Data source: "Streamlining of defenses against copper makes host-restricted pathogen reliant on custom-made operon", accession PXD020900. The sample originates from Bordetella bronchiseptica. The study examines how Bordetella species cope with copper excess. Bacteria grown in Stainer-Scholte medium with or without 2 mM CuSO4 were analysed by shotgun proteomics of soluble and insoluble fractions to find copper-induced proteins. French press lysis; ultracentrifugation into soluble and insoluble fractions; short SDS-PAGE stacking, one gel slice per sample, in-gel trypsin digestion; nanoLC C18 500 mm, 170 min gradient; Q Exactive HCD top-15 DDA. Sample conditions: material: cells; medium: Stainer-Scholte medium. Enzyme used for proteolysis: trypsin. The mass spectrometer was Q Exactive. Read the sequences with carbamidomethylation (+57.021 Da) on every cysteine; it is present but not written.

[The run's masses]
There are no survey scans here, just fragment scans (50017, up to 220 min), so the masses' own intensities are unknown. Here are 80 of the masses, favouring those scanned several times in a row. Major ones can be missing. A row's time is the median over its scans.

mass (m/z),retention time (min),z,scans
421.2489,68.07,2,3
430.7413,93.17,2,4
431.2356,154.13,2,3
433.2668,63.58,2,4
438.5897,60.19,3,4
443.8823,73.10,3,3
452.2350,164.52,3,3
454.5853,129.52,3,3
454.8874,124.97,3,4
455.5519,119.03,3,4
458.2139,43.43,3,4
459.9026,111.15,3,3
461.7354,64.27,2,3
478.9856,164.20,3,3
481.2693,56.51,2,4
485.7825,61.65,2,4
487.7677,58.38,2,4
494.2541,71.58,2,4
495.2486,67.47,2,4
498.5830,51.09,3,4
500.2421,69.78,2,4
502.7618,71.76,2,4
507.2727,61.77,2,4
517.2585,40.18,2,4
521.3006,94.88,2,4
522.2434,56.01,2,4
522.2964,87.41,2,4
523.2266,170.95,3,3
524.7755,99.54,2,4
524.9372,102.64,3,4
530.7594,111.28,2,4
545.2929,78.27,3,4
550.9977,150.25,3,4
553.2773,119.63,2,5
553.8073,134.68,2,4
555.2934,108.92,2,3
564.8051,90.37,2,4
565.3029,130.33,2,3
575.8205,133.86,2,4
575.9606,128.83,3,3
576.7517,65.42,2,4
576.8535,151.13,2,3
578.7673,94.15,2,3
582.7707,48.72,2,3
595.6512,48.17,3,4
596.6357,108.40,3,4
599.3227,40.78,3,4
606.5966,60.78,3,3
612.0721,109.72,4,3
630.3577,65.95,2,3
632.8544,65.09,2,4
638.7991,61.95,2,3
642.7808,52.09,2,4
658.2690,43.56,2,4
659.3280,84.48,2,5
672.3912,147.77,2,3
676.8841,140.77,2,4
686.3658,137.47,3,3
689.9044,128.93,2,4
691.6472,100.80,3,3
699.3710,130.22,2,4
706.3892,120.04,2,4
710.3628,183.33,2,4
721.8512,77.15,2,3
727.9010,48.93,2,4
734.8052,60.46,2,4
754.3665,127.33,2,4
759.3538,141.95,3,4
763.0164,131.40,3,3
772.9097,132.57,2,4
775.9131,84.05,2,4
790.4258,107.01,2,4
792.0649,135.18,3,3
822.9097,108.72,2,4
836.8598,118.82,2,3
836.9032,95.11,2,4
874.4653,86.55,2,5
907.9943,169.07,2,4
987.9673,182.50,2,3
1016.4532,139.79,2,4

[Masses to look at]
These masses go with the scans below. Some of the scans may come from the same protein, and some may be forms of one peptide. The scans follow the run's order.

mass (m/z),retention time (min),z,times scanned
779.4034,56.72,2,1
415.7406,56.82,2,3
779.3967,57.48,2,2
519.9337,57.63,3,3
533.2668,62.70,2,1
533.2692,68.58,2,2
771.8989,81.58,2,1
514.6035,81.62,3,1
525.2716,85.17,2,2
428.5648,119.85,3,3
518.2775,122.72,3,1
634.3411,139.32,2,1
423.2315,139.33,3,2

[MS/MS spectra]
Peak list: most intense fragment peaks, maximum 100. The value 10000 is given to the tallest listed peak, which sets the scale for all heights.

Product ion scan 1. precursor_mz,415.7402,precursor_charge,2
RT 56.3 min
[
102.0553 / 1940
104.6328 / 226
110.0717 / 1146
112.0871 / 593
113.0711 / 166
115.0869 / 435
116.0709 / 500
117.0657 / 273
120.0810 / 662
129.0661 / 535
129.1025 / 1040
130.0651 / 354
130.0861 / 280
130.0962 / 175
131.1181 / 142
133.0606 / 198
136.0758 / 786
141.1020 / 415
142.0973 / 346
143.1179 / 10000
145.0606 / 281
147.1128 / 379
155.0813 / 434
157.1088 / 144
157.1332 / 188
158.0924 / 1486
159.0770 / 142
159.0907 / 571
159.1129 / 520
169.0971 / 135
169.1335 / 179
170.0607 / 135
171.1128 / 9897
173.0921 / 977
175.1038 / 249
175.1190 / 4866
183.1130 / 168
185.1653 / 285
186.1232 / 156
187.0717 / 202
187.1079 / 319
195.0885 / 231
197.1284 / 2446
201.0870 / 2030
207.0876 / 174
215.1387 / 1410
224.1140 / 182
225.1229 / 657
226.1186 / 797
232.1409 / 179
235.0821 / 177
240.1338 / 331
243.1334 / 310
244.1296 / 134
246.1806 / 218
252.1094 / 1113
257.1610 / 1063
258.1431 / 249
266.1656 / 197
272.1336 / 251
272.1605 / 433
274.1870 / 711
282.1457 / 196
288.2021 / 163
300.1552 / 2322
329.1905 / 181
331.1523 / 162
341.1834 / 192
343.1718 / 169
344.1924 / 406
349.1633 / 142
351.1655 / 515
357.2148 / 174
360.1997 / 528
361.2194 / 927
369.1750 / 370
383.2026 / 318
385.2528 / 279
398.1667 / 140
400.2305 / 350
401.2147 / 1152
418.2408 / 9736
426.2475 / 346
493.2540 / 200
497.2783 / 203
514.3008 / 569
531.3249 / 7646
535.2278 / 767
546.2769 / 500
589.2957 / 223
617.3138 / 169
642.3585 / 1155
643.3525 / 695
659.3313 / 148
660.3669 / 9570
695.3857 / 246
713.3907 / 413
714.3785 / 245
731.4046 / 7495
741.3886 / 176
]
Peak labels: 102.06 -> imm E | 112.09 -> imm R-NH3 | 117.07 -> internal GS-CO | 143.12 -> a2 | 145.06 -> internal GS | 157.11 -> y1-H2O | 158.09 -> y1-NH3 | 159.11 -> internal SV-CO | 169.10 -> internal SV-H2O | 171.11 -> b2 | 173.09 -> internal AE-CO | 175.12 -> y1 | 187.11 -> internal SV | 201.09 -> internal AE | 215.14 -> internal EI-CO | 225.12 -> internal EI-H2O | 226.12 -> internal GSV-H2O | 240.13 -> internal IGS-H2O | 243.13 -> internal EI | 244.13 -> internal GSV | 257.16 -> y2-NH3 | 258.14 -> internal IGS | 266.17 -> y5++ | 272.16 -> a3 | 274.19 -> y2 | 282.15 -> b3-H2O | 300.16 -> b3 | 344.19 -> y3-NH3 | 357.21 -> internal IGSV | 361.22 -> y3 | 400.23 -> y4-H2O | 401.21 -> y4-NH3 | 418.24 -> y4 | 514.30 -> y5-NH3 | 531.32 -> y5 | 642.36 -> y6-H2O | 660.37 -> y6 | 713.39 -> y7-H2O | 714.38 -> y7-NH3 | 731.40 -> y7
Assignment: VAEIGSVR (prob. 0.99)
Protein: Anthranilate synthase component 1 (trpE, A0A0R4J6A4)

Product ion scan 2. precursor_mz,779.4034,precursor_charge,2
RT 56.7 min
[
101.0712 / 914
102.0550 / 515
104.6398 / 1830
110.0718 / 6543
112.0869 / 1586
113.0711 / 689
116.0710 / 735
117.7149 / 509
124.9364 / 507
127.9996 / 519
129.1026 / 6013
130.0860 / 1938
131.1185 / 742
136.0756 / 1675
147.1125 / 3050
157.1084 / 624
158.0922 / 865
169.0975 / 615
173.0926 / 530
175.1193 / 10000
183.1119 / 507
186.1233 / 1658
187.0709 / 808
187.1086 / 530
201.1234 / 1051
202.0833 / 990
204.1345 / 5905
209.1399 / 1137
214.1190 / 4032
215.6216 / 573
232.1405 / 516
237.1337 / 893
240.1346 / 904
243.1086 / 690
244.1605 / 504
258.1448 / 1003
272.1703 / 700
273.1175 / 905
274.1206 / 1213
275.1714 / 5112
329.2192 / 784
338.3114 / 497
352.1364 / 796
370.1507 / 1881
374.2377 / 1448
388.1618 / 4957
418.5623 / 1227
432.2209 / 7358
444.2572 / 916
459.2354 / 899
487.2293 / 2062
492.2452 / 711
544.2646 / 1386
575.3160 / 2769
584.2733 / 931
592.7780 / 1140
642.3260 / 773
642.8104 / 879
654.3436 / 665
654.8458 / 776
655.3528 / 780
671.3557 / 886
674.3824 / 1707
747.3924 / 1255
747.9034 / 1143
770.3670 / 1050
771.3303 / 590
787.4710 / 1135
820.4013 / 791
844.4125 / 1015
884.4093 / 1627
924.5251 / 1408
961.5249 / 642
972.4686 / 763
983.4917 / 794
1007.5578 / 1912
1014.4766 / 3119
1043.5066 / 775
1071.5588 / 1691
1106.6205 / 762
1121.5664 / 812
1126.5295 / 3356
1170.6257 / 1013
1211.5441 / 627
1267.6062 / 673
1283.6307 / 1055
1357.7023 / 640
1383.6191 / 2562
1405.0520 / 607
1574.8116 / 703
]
Peak labels: 110.07 -> imm H | 129.10 -> y1-H2O | 130.09 -> y1-NH3 | 136.08 -> imm Y | 147.11 -> y1 | 186.12 -> y2-H2O | 187.11 -> y2-NH3 | 204.13 -> y2 | 258.14 -> y3-NH3 | 275.17 -> y3 | 370.15 -> b3-H2O | 374.24 -> y4 | 388.16 -> b3 | 459.24 -> a4 | 487.23 -> b4 | 492.25 -> b8++ | 575.32 -> y6 | 584.27 -> b10-NH3++ | 592.78 -> b10++ | 642.33 -> b11++ | 654.34 -> y12++ | 654.85 -> y12++ isotope | 655.35 -> y12++ 2nd isotope | 674.38 -> y7 | 747.39 -> parent-CH4SO++ | 771.33 -> b6 | 787.47 -> y8 | 884.41 -> b7 | 924.53 -> y9 | 983.49 -> b8 | 1007.56 -> y10-CH4SO | 1071.56 -> y10 | 1170.63 -> y11 | 1283.63 -> b11
Assignment: YSHVM(ox)HLVSNVAGK (prob. 0.90)
Protein: Anthranilate synthase component 1 (trpE, A0A0R4J6A4)
Probably co-isolated: ICNRPEQIDAADR/2 at m/z 779.38, with 175.12 -> y1 | 274.12 -> b2 | 432.22 -> y4 | 544.26 -> b4 | 770.37 -> b6 | 1126.53 -> b9

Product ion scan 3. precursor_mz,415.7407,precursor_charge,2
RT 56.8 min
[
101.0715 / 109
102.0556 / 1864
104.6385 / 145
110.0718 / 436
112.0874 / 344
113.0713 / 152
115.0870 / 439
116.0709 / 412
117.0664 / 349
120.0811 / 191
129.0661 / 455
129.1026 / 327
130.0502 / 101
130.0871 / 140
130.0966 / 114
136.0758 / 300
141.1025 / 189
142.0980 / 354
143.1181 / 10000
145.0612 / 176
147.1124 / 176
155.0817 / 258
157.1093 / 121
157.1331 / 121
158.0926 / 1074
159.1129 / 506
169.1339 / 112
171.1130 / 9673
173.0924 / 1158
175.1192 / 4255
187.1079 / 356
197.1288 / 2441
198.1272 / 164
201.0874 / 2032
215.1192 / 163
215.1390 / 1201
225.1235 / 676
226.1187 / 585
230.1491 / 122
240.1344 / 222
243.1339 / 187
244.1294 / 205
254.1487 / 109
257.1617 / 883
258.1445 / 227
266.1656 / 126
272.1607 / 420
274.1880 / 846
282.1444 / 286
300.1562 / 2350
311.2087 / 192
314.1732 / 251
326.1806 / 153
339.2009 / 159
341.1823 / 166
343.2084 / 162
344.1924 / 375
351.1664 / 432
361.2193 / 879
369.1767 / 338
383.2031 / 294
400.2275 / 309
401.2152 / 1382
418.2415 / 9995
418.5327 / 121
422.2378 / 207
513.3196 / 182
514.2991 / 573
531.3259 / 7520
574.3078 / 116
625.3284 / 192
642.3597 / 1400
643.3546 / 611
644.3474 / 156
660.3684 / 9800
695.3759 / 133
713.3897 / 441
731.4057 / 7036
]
The same precursor as scan 1. The peaks in common include scan 1's y1, y2, y3, y4, y5, y5++, y6 and y7.
Peak labels: 102.06 -> imm E | 112.09 -> imm R-NH3 | 117.07 -> internal GS-CO | 143.12 -> a2 | 145.06 -> internal GS | 157.11 -> y1-H2O | 158.09 -> y1-NH3 | 159.11 -> internal SV-CO | 171.11 -> b2 | 173.09 -> internal AE-CO | 175.12 -> y1 | 187.11 -> internal SV | 201.09 -> internal AE | 215.14 -> internal EI-CO | 225.12 -> internal EI-H2O | 226.12 -> internal GSV-H2O | 240.13 -> internal IGS-H2O | 243.13 -> internal EI | 244.13 -> internal GSV | 257.16 -> y2-NH3 | 258.14 -> internal IGS | 266.17 -> y5++ | 272.16 -> a3 | 274.19 -> y2 | 282.14 -> b3-H2O | 300.16 -> b3 | 314.17 -> internal AEI | 343.21 -> y3-H2O | 344.19 -> y3-NH3 | 361.22 -> y3 | 400.23 -> y4-H2O | 401.22 -> y4-NH3 | 418.24 -> y4 | 513.32 -> y5-H2O | 514.30 -> y5-NH3 | 531.33 -> y5 | 642.36 -> y6-H2O | 660.37 -> y6 | 713.39 -> y7-H2O | 731.41 -> y7
Assignment: VAEIGSVR (prob. 0.99)
Protein: Anthranilate synthase component 1 (trpE, A0A0R4J6A4)

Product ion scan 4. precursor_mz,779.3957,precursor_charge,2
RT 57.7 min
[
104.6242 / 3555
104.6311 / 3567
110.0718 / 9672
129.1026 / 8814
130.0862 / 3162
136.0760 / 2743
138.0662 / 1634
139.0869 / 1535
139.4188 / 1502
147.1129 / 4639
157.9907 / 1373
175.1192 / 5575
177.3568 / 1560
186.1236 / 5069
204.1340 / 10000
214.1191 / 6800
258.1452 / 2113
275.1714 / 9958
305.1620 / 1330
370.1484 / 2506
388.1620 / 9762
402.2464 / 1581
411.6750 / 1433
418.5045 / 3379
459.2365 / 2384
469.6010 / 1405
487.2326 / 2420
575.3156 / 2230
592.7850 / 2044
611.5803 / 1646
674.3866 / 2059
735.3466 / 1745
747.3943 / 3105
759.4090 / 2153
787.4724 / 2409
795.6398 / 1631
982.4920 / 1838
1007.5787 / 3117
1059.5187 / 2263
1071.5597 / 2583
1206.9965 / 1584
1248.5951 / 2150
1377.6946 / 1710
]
Same precursor as scan 2. The peaks in common include that scan's b10++, y1, y2, y3, y6, y7, y8 and y10.
Peak labels: 110.07 -> imm H | 129.10 -> y1-H2O | 130.09 -> y1-NH3 | 136.08 -> imm Y | 147.11 -> y1 | 186.12 -> y2-H2O | 204.13 -> y2 | 214.12 -> internal NV | 258.15 -> y3-NH3 | 275.17 -> y3 | 370.15 -> b3-H2O | 388.16 -> b3 | 459.24 -> a4 | 487.23 -> b4 | 575.32 -> y6 | 592.79 -> b10++ | 674.39 -> y7 | 747.39 -> parent-CH4SO++ | 787.47 -> y8 | 1071.56 -> y10 | 1377.69 -> y13-NH3
Assignment: YSHVM(ox)HLVSNVAGK (prob. 0.99)
Protein: Anthranilate synthase component 1 (trpE, A0A0R4J6A4)

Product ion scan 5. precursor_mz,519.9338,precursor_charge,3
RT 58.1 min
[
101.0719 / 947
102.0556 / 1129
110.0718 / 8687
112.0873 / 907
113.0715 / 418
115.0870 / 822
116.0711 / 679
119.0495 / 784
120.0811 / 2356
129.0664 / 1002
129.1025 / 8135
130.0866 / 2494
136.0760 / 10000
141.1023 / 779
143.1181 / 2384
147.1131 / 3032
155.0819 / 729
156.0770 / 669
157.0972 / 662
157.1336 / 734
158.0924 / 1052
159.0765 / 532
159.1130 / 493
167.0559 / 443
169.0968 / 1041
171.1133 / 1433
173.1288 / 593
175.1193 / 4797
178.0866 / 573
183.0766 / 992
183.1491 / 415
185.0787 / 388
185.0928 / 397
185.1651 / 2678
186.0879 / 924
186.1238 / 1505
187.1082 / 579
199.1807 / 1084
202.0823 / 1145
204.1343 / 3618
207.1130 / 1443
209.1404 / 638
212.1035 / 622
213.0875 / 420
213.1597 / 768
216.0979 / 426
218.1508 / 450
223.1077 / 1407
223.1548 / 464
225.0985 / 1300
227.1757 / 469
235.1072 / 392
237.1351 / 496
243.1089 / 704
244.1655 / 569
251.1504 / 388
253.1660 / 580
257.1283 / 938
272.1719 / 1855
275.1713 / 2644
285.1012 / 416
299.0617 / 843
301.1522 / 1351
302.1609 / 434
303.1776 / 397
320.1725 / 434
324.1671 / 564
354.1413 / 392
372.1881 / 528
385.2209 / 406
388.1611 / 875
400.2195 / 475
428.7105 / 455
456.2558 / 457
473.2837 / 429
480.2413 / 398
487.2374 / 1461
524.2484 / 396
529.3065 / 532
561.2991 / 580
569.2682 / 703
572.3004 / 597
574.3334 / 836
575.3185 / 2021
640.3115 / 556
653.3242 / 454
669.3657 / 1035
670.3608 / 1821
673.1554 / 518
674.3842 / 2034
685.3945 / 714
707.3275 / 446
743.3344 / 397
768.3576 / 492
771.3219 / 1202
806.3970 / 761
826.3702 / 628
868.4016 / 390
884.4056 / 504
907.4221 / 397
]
Same neutral mass as scan 4, in a different charge state and at about the same time. The peaks in common include that scan's b3, y1, y2, y3, y6 and y7.
Peak labels: 110.07 -> imm H | 129.10 -> y1-H2O | 130.09 -> y1-NH3 | 136.08 -> imm Y | 147.11 -> y1 | 186.12 -> y2-H2O | 187.11 -> y2-NH3 | 204.13 -> y2 | 223.11 -> a2 | 275.17 -> y3 | 301.15 -> internal VSN | 324.17 -> internal SHV | 372.19 -> internal SNVA | 388.16 -> b3 | 400.22 -> internal VSNV | 575.32 -> y6 | 674.38 -> y7 | 707.33 -> b6-CH4SO | 743.33 -> a6 | 771.32 -> b6 | 884.41 -> b7
Assignment: YSHVM(ox)HLVSNVAGK (prob. 0.99)
Protein: Anthranilate synthase component 1 (trpE, A0A0R4J6A4)

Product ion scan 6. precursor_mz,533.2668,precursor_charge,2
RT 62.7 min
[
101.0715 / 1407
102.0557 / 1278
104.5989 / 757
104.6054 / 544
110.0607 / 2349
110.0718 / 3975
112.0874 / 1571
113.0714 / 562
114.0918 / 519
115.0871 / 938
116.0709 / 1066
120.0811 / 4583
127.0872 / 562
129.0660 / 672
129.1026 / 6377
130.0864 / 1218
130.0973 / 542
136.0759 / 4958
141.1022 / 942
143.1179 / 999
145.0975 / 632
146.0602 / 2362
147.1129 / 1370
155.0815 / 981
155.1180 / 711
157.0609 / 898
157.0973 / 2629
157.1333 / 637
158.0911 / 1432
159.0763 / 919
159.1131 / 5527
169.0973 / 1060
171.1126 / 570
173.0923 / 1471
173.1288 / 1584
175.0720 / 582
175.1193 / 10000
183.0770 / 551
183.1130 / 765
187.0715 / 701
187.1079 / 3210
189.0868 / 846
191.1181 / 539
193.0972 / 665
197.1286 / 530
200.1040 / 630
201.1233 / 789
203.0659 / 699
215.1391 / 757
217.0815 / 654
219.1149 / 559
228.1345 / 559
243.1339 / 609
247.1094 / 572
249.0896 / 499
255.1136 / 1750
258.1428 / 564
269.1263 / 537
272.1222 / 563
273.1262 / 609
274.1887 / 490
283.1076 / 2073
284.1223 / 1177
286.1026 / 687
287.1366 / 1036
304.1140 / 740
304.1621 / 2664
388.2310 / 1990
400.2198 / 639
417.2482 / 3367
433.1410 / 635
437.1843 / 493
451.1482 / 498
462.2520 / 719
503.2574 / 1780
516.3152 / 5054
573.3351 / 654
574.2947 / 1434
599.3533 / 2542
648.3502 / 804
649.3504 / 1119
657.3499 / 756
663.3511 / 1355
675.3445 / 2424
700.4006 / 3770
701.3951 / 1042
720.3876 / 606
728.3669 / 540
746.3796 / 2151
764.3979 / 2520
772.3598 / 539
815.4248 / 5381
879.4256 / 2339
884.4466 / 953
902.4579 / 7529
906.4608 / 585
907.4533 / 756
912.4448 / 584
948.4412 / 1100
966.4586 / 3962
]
Peak labels: 102.06 -> imm E | 112.09 -> imm R-NH3 | 158.09 -> y1-NH3 | 159.11 -> a2 | 169.10 -> b2-H2O | 175.12 -> y1 | 187.11 -> b2 | 284.12 -> b3-H2O | 286.10 -> internal SDT-H2O | 287.14 -> y2-NH3 | 304.11 -> internal SDT | 304.16 -> y2 | 400.22 -> y3-NH3 | 417.25 -> y3 | 451.15 -> internal SDTM(ox) | 516.32 -> y4 | 599.35 -> y5-CH4SO | 663.35 -> y5 | 700.40 -> y6-CH4SO | 764.40 -> y6 | 815.42 -> y7-CH4SO | 879.43 -> y7 | 902.46 -> y8-CH4SO | 948.44 -> y8-H2O | 966.46 -> y8
Assignment: VSDTM(ox)VIER (prob. 0.99)
Protein: Anthranilate synthase component 1 (trpE, A0A0R4J6A4)

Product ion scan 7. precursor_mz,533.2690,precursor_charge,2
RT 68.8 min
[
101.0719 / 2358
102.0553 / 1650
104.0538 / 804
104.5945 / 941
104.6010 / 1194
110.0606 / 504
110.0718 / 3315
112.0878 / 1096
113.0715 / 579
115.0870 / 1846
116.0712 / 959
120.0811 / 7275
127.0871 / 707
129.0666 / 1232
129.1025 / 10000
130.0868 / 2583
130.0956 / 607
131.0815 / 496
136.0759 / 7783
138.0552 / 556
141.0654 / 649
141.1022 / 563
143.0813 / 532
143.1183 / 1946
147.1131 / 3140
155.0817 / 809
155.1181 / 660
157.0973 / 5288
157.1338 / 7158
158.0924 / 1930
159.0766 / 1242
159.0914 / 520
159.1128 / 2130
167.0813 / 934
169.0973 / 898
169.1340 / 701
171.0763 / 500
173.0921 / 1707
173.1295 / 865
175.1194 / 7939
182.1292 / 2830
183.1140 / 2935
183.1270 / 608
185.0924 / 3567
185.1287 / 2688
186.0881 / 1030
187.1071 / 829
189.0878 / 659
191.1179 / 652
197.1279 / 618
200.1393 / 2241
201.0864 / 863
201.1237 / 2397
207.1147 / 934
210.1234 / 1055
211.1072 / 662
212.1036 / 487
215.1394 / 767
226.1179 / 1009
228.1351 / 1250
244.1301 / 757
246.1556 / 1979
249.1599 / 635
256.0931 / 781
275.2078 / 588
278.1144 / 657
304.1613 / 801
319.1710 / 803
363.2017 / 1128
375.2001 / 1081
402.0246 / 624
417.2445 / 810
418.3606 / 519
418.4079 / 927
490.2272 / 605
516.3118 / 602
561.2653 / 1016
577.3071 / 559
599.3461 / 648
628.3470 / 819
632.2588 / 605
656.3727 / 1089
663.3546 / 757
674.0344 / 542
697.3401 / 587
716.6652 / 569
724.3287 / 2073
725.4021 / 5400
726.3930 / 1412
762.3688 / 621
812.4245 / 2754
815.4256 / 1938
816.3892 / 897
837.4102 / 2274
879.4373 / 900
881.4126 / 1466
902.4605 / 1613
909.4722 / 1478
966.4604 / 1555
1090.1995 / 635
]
The same precursor as scan 6, but 6 min later. Shared peaks include scan 6's b2, y1, y2, y3, y4, y5, y7 and y8.
Peak labels: 102.06 -> imm E | 104.05 -> imm M | 112.09 -> imm R-NH3 | 158.09 -> y1-NH3 | 159.11 -> a2 | 169.10 -> b2-H2O | 175.12 -> y1 | 187.11 -> b2 | 304.16 -> y2 | 417.24 -> y3 | 516.31 -> y4 | 599.35 -> y5-CH4SO | 663.35 -> y5 | 762.37 -> b7 | 815.43 -> y7-CH4SO | 879.44 -> y7 | 902.46 -> y8-CH4SO | 966.46 -> y8
Assignment: VSDTM(ox)VIER (prob. 0.90)
Protein: Anthranilate synthase component 1 (trpE, A0A0R4J6A4)

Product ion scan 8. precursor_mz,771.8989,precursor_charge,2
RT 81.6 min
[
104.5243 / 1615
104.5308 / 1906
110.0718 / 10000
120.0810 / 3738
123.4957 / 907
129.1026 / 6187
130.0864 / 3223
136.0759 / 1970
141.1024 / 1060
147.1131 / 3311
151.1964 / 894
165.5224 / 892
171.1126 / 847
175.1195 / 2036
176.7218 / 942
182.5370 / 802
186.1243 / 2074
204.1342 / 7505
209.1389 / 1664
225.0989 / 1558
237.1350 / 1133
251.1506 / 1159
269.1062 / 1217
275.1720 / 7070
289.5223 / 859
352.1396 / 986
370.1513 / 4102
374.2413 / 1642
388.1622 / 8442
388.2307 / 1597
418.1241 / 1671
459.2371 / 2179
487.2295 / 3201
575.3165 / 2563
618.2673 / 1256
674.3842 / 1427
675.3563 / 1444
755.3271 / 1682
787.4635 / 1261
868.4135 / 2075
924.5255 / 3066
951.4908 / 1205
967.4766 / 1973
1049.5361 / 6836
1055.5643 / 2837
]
Peak labels: 110.07 -> imm H | 129.10 -> y1-H2O | 130.09 -> y1-NH3 | 136.08 -> imm Y | 147.11 -> y1 | 171.11 -> internal VA | 186.12 -> y2-H2O | 204.13 -> y2 | 209.14 -> internal HV-CO | 225.10 -> internal SH | 237.14 -> internal HV | 251.15 -> internal HL | 269.11 -> internal MH | 275.17 -> y3 | 370.15 -> b3-H2O | 374.24 -> y4 | 388.16 -> b3 | 459.24 -> a4 | 487.23 -> b4 | 575.32 -> y6 | 618.27 -> b5 | 674.38 -> y7 | 755.33 -> b6 | 787.46 -> y8 | 868.41 -> b7 | 924.53 -> y9 | 967.48 -> b8 | 1055.56 -> y10
Assignment: YSHVMHLVSNVAGK isolated at M+1 (prob. 0.99)
Protein: Anthranilate synthase component 1 (trpE, A0A0R4J6A4)

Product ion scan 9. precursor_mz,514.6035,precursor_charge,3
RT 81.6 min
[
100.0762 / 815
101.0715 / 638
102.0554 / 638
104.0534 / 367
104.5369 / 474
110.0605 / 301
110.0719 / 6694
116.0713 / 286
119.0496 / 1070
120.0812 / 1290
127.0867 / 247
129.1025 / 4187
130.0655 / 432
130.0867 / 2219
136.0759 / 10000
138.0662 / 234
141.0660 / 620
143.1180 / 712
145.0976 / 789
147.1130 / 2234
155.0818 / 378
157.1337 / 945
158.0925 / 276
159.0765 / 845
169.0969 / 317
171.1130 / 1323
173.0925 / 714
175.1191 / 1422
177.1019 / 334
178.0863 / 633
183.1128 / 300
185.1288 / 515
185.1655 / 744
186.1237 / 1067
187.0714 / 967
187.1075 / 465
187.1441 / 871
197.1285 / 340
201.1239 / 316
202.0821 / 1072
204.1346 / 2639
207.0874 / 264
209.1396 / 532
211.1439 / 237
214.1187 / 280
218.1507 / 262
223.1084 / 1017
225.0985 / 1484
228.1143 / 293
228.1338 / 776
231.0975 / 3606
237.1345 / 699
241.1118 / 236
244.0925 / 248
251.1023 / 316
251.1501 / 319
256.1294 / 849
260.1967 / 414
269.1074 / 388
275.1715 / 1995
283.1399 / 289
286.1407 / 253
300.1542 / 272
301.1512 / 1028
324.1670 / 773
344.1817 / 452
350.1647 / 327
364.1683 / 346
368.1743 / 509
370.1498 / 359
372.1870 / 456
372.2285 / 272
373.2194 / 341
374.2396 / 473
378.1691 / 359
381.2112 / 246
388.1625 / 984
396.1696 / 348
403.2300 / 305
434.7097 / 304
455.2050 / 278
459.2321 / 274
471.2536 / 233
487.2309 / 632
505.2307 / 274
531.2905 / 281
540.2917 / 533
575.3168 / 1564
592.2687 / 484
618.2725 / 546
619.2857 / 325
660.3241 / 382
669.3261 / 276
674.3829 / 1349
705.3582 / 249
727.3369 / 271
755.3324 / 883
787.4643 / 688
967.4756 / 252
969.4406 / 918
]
Compared with scan 4, this peptide measures about 15.99 Da lighter. Shared peaks include that scan's b3, b4, y1, y2, y3, y6, y7 and y8.
Peak labels: 104.05 -> imm M | 110.07 -> imm H | 129.10 -> y1-H2O | 130.09 -> y1-NH3 | 136.08 -> imm Y | 143.12 -> internal VA-CO | 147.11 -> y1 | 171.11 -> internal VA | 186.12 -> y2-H2O | 187.11 -> y2-NH3 | 202.08 -> internal SN | 204.13 -> y2 | 207.09 -> internal SH-H2O | 209.14 -> internal HV-CO | 214.12 -> internal NV | 223.11 -> a2 | 225.10 -> internal SH | 228.13 -> internal VAG | 237.13 -> internal HV | 241.11 -> internal MH-CO | 251.10 -> b2 | 251.15 -> internal HL | 269.11 -> internal MH | 275.17 -> y3 | 283.14 -> internal VSN-H2O | 301.15 -> internal VSN | 324.17 -> internal SHV | 368.17 -> internal HVM | 370.15 -> b3-H2O | 372.19 -> internal SNVA | 374.24 -> y4 | 378.17 -> b6++ | 388.16 -> b3 | 434.71 -> b7++ | 455.21 -> internal SHVM | 459.23 -> a4 | 471.25 -> y5-NH3 | 487.23 -> b4 | 575.32 -> y6 | 618.27 -> b5 | 674.38 -> y7 | 727.34 -> a6 | 755.33 -> b6 | 787.46 -> y8 | 967.48 -> b8
Assignment: YSHVMHLVSNVAGK (prob. 0.99)
Protein: Anthranilate synthase component 1 (trpE, A0A0R4J6A4)

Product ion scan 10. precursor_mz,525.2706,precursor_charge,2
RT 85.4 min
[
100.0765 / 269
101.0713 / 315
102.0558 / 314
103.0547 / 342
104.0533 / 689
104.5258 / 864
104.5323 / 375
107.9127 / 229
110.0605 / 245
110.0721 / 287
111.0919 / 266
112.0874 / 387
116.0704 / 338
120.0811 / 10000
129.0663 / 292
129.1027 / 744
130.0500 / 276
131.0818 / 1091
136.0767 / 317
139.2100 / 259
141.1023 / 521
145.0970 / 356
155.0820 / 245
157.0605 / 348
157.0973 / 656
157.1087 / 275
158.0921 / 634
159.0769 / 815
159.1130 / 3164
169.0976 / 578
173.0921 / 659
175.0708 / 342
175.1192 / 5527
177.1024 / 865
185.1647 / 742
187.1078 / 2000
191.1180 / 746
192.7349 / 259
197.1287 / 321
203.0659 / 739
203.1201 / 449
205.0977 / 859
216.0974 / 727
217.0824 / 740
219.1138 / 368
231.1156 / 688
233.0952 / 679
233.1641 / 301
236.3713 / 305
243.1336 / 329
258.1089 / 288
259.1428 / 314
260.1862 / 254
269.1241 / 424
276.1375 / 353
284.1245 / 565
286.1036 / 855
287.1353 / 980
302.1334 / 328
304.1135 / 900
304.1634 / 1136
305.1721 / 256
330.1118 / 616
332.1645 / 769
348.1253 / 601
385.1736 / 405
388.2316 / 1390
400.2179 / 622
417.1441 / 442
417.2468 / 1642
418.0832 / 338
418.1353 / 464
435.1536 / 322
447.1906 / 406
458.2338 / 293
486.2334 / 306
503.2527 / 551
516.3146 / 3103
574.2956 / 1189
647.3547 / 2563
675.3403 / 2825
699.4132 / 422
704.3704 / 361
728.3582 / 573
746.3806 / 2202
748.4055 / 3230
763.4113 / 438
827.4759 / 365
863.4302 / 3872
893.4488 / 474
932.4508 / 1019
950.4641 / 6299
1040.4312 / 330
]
Relative to scan 6, the neutral mass is about 15.99 Da lighter. The peaks in common include scan 6's b2, y1, y2, y3 and y4. Shifted by that mass: scan 6's y5 to 647.35, y6 to 748.41, y7 to 863.43, y8 to 950.46.
Peak labels: 102.06 -> imm E | 104.05 -> imm M | 112.09 -> imm R-NH3 | 157.11 -> y1-H2O | 158.09 -> y1-NH3 | 159.11 -> a2 | 169.10 -> b2-H2O | 175.07 -> internal SD-CO | 175.12 -> y1 | 187.11 -> b2 | 203.07 -> internal SD | 203.12 -> internal MV-CO | 217.08 -> internal DT | 231.12 -> internal MV | 233.10 -> internal TM | 243.13 -> internal IE | 284.12 -> b3-H2O | 286.10 -> internal SDT-H2O | 287.14 -> y2-NH3 | 302.13 -> b3 | 304.11 -> internal SDT | 304.16 -> y2 | 330.11 -> internal DTM-H2O | 332.16 -> internal TMV | 348.13 -> internal DTM | 385.17 -> b4-H2O | 400.22 -> y3-NH3 | 417.25 -> y3 | 435.15 -> internal SDTM | 447.19 -> internal DTMV | 516.31 -> y4 | 647.35 -> y5 | 728.36 -> b7-H2O | 746.38 -> b7 | 748.41 -> y6 | 863.43 -> y7 | 932.45 -> y8-H2O | 950.46 -> y8
Assignment: VSDTMVIER (prob. 0.99)
Protein: Anthranilate synthase component 1 (trpE, A0A0R4J6A4)
Probably co-isolated: VGFATADNVR/2 at m/z 525.27, with 157.10 -> b2 | 388.23 -> y3 | 574.30 -> y5 | 675.34 -> y6 | 893.45 -> y8

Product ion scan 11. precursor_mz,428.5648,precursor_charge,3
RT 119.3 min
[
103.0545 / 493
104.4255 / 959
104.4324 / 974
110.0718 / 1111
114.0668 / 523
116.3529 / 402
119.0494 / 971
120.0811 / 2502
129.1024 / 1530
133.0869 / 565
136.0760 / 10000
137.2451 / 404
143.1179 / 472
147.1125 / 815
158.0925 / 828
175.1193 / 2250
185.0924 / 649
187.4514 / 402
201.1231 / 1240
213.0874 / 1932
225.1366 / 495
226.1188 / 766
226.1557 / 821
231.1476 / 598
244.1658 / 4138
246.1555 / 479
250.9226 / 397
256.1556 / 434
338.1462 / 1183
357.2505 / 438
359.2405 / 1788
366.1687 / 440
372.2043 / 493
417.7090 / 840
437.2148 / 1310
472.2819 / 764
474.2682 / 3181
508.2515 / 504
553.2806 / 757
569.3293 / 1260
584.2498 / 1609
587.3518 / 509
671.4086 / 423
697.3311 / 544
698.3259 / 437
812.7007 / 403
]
Peak labels: 110.07 -> imm H | 158.09 -> y1-NH3 | 175.12 -> y1 | 246.16 -> y2 | 338.15 -> b3 | 359.24 -> y3 | 437.21 -> b4 | 474.27 -> y4 | 584.25 -> b5 | 587.35 -> y5 | 697.33 -> b6
Assignment: AEHVM(ox)LIDLAR (prob. 0.99)
Protein: Anthranilate synthase component 1 (trpE, A0A0R4J6A4)

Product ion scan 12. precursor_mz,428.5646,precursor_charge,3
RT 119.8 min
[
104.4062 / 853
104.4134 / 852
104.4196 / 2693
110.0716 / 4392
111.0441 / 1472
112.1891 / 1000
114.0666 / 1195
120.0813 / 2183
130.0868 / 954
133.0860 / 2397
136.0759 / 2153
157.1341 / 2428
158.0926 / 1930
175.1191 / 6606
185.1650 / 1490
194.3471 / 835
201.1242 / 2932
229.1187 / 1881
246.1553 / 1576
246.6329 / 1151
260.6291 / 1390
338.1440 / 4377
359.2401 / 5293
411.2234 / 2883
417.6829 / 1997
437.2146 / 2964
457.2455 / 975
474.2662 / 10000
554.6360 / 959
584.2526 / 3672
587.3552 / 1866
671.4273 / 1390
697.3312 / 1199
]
Same precursor as scan 11. Shared peaks include that scan's b4, b5, b6, y1, y2, y3, y4 and y5.
Peak labels: 110.07 -> imm H | 158.09 -> y1-NH3 | 175.12 -> y1 | 201.12 -> internal ID-CO | 229.12 -> internal ID | 246.16 -> y2 | 338.14 -> b3 | 359.24 -> y3 | 437.21 -> b4 | 457.25 -> y4-NH3 | 474.27 -> y4 | 584.25 -> b5 | 587.36 -> y5 | 697.33 -> b6
Assignment: AEHVM(ox)LIDLAR (prob. 0.99)
Protein: Anthranilate synthase component 1 (trpE, A0A0R4J6A4)

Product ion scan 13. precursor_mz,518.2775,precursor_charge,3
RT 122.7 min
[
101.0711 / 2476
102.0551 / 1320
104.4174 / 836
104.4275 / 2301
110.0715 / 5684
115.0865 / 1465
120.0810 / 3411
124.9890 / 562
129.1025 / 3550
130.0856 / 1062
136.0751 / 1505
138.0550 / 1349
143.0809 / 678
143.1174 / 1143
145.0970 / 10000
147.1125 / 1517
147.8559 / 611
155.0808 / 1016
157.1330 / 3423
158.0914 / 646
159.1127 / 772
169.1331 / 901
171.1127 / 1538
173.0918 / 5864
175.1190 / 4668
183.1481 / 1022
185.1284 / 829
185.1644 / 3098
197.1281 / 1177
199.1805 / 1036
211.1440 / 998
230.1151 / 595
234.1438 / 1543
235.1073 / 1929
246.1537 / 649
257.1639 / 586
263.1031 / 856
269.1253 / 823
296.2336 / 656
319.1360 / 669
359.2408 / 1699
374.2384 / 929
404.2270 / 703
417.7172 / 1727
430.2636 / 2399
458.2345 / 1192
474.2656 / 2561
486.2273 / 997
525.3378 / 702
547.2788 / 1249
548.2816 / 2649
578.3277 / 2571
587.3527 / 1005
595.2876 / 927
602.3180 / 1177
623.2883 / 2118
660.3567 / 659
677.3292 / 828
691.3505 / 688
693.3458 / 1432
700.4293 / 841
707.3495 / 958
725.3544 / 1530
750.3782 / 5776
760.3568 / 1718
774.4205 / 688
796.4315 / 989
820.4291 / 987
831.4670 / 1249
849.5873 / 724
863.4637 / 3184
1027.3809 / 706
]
Relative to scan 11, the neutral mass is about 269.14 Da heavier. Recurring here: scan 11's y1, y2, y3, y4 and y5.
Peak labels: 102.06 -> a1 | 110.07 -> imm H | 158.09 -> y1-NH3 | 175.12 -> y1 | 235.11 -> b4-NH3++ | 246.15 -> y2 | 269.13 -> b2-NH3 | 359.24 -> y3 | 458.23 -> a4 | 474.27 -> y4 | 486.23 -> b4 | 587.35 -> y5 | 623.29 -> b5 | 700.43 -> y6 | 831.47 -> y7
Assignment: ERAEHVMLIDLAR (prob. 0.90)
Protein: Anthranilate synthase component 1 (trpE, A0A0R4J6A4)
Probably co-isolated: TAIGDFGGGLK/2 at m/z 518.28, with 147.11 -> y1 | 173.09 -> b2 | 374.24 -> y4 | 578.33 -> y6 | 750.38 -> y8 | 863.46 -> y9

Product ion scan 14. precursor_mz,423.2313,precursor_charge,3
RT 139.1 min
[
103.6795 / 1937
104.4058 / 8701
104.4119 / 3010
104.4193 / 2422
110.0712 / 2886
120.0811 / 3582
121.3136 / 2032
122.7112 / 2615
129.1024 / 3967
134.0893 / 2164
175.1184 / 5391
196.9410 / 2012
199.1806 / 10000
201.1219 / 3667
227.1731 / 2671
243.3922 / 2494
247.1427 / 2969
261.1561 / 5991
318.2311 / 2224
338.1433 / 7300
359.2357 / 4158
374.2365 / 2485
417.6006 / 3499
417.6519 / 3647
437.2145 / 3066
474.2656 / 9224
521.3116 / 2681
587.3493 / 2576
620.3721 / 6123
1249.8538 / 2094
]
Relative to scan 12, the neutral mass is about 16.00 Da lighter. Shared peaks include that scan's b3, b4, y1, y3, y4 and y5.
Peak labels: 110.07 -> imm H | 175.12 -> y1 | 338.14 -> b3 | 359.24 -> y3 | 437.21 -> b4 | 474.27 -> y4 | 587.35 -> y5
Assignment: AEHVMLIDLAR (prob. 0.99)
Protein: Anthranilate synthase component 1 (trpE, A0A0R4J6A4)

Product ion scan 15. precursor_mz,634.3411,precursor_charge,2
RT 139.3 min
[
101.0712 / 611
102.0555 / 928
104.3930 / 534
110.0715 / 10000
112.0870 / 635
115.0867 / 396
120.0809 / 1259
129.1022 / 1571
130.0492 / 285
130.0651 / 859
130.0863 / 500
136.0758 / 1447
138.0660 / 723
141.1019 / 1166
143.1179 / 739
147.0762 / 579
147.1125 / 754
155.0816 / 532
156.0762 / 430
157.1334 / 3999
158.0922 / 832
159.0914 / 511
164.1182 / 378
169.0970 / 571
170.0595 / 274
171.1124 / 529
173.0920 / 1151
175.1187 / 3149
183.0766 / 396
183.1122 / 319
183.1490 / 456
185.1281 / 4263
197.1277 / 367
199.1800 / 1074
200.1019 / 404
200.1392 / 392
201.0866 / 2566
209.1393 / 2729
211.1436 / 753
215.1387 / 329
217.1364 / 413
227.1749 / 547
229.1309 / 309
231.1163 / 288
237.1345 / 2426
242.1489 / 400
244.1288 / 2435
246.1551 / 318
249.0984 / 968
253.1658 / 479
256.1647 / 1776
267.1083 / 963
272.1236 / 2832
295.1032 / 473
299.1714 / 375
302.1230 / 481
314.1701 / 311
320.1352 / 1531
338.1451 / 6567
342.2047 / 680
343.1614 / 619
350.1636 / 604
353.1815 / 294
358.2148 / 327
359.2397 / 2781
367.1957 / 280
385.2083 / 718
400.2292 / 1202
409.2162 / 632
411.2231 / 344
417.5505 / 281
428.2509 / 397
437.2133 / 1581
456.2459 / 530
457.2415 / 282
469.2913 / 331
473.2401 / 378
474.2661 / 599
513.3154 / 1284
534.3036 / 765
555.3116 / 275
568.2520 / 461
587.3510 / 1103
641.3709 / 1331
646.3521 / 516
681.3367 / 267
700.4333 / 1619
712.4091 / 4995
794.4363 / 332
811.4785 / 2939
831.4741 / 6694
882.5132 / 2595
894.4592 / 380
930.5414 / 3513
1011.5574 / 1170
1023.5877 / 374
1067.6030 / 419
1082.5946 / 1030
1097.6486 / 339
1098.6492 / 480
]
Same neutral mass as scan 14, at another charge and at about the same time. The peaks in common include that scan's b3, b4, y1, y3, y4 and y5.
Peak labels: 102.06 -> imm E | 110.07 -> imm H | 112.09 -> imm R-NH3 | 157.13 -> internal LA-CO | 158.09 -> y1-NH3 | 173.09 -> a2 | 175.12 -> y1 | 183.08 -> b2-H2O | 185.13 -> internal LA | 199.18 -> internal LI-CO | 201.09 -> b2 | 209.14 -> internal HV-CO | 227.17 -> internal LI | 229.13 -> y2-NH3 | 231.12 -> internal VM | 237.13 -> internal HV | 246.16 -> y2 | 249.10 -> internal EH-H2O | 267.11 -> internal EH | 320.14 -> b3-H2O | 338.15 -> b3 | 342.20 -> y6-NH3++ | 358.21 -> internal MLI | 359.24 -> y3 | 409.22 -> a4 | 437.21 -> b4 | 457.24 -> y4-NH3 | 473.24 -> internal MLID | 474.27 -> y4 | 534.30 -> y9++ | 568.25 -> b5 | 587.35 -> y5 | 681.34 -> b6 | 700.43 -> y6 | 831.47 -> y7 | 930.54 -> y8 | 1067.60 -> y9
Assignment: AEHVMLIDLAR (prob. 0.90)
Protein: Anthranilate synthase component 1 (trpE, A0A0R4J6A4)

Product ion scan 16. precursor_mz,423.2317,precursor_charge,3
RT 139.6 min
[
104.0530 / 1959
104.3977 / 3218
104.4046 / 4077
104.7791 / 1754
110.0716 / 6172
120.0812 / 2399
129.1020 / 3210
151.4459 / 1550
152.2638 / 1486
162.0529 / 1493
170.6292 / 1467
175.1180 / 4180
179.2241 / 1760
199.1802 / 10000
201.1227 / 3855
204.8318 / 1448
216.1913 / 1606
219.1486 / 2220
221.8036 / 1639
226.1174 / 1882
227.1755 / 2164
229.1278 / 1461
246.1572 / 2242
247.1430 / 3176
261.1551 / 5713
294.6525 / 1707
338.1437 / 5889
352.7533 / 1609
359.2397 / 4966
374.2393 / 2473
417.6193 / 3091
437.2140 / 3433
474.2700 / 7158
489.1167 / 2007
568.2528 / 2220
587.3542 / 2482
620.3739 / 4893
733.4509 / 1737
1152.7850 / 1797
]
The same precursor as scan 14. Shared peaks include scan 14's b3, b4, y1, y3, y4 and y5.
Peak labels: 104.05 -> imm M | 110.07 -> imm H | 175.12 -> y1 | 229.13 -> y2-NH3 | 246.16 -> y2 | 338.14 -> b3 | 359.24 -> y3 | 437.21 -> b4 | 474.27 -> y4 | 568.25 -> b5 | 587.35 -> y5
Assignment: AEHVMLIDLAR (prob. 0.99)
Protein: Anthranilate synthase component 1 (trpE, A0A0R4J6A4)

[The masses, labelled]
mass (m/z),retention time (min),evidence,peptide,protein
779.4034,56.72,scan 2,YSHVM(ox)HLVSNVAGK,trpE
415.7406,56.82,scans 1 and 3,VAEIGSVR,trpE
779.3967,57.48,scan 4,YSHVM(ox)HLVSNVAGK,trpE
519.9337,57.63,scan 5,YSHVM(ox)HLVSNVAGK,trpE
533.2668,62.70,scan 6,VSDTM(ox)VIER,trpE
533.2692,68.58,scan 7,VSDTM(ox)VIER,trpE
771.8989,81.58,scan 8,YSHVMHLVSNVAGK isolated at M+1,trpE
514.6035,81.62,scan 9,YSHVMHLVSNVAGK,trpE
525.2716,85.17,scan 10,VSDTMVIER,trpE
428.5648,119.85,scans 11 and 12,AEHVM(ox)LIDLAR,trpE
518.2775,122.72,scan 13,ERAEHVMLIDLAR,trpE
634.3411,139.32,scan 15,AEHVMLIDLAR,trpE
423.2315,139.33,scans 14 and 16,AEHVMLIDLAR,trpE

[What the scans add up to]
- Scans 1, 2, 3, 4, 5, 6, 7, 8, 9, 10, 11, 12, 13, 14, 15 and 16: 5 peptides of Anthranilate synthase component 1 (trpE, A0A0R4J6A4). These scans cover residues 343-355 and 361-391 of its 506 residues.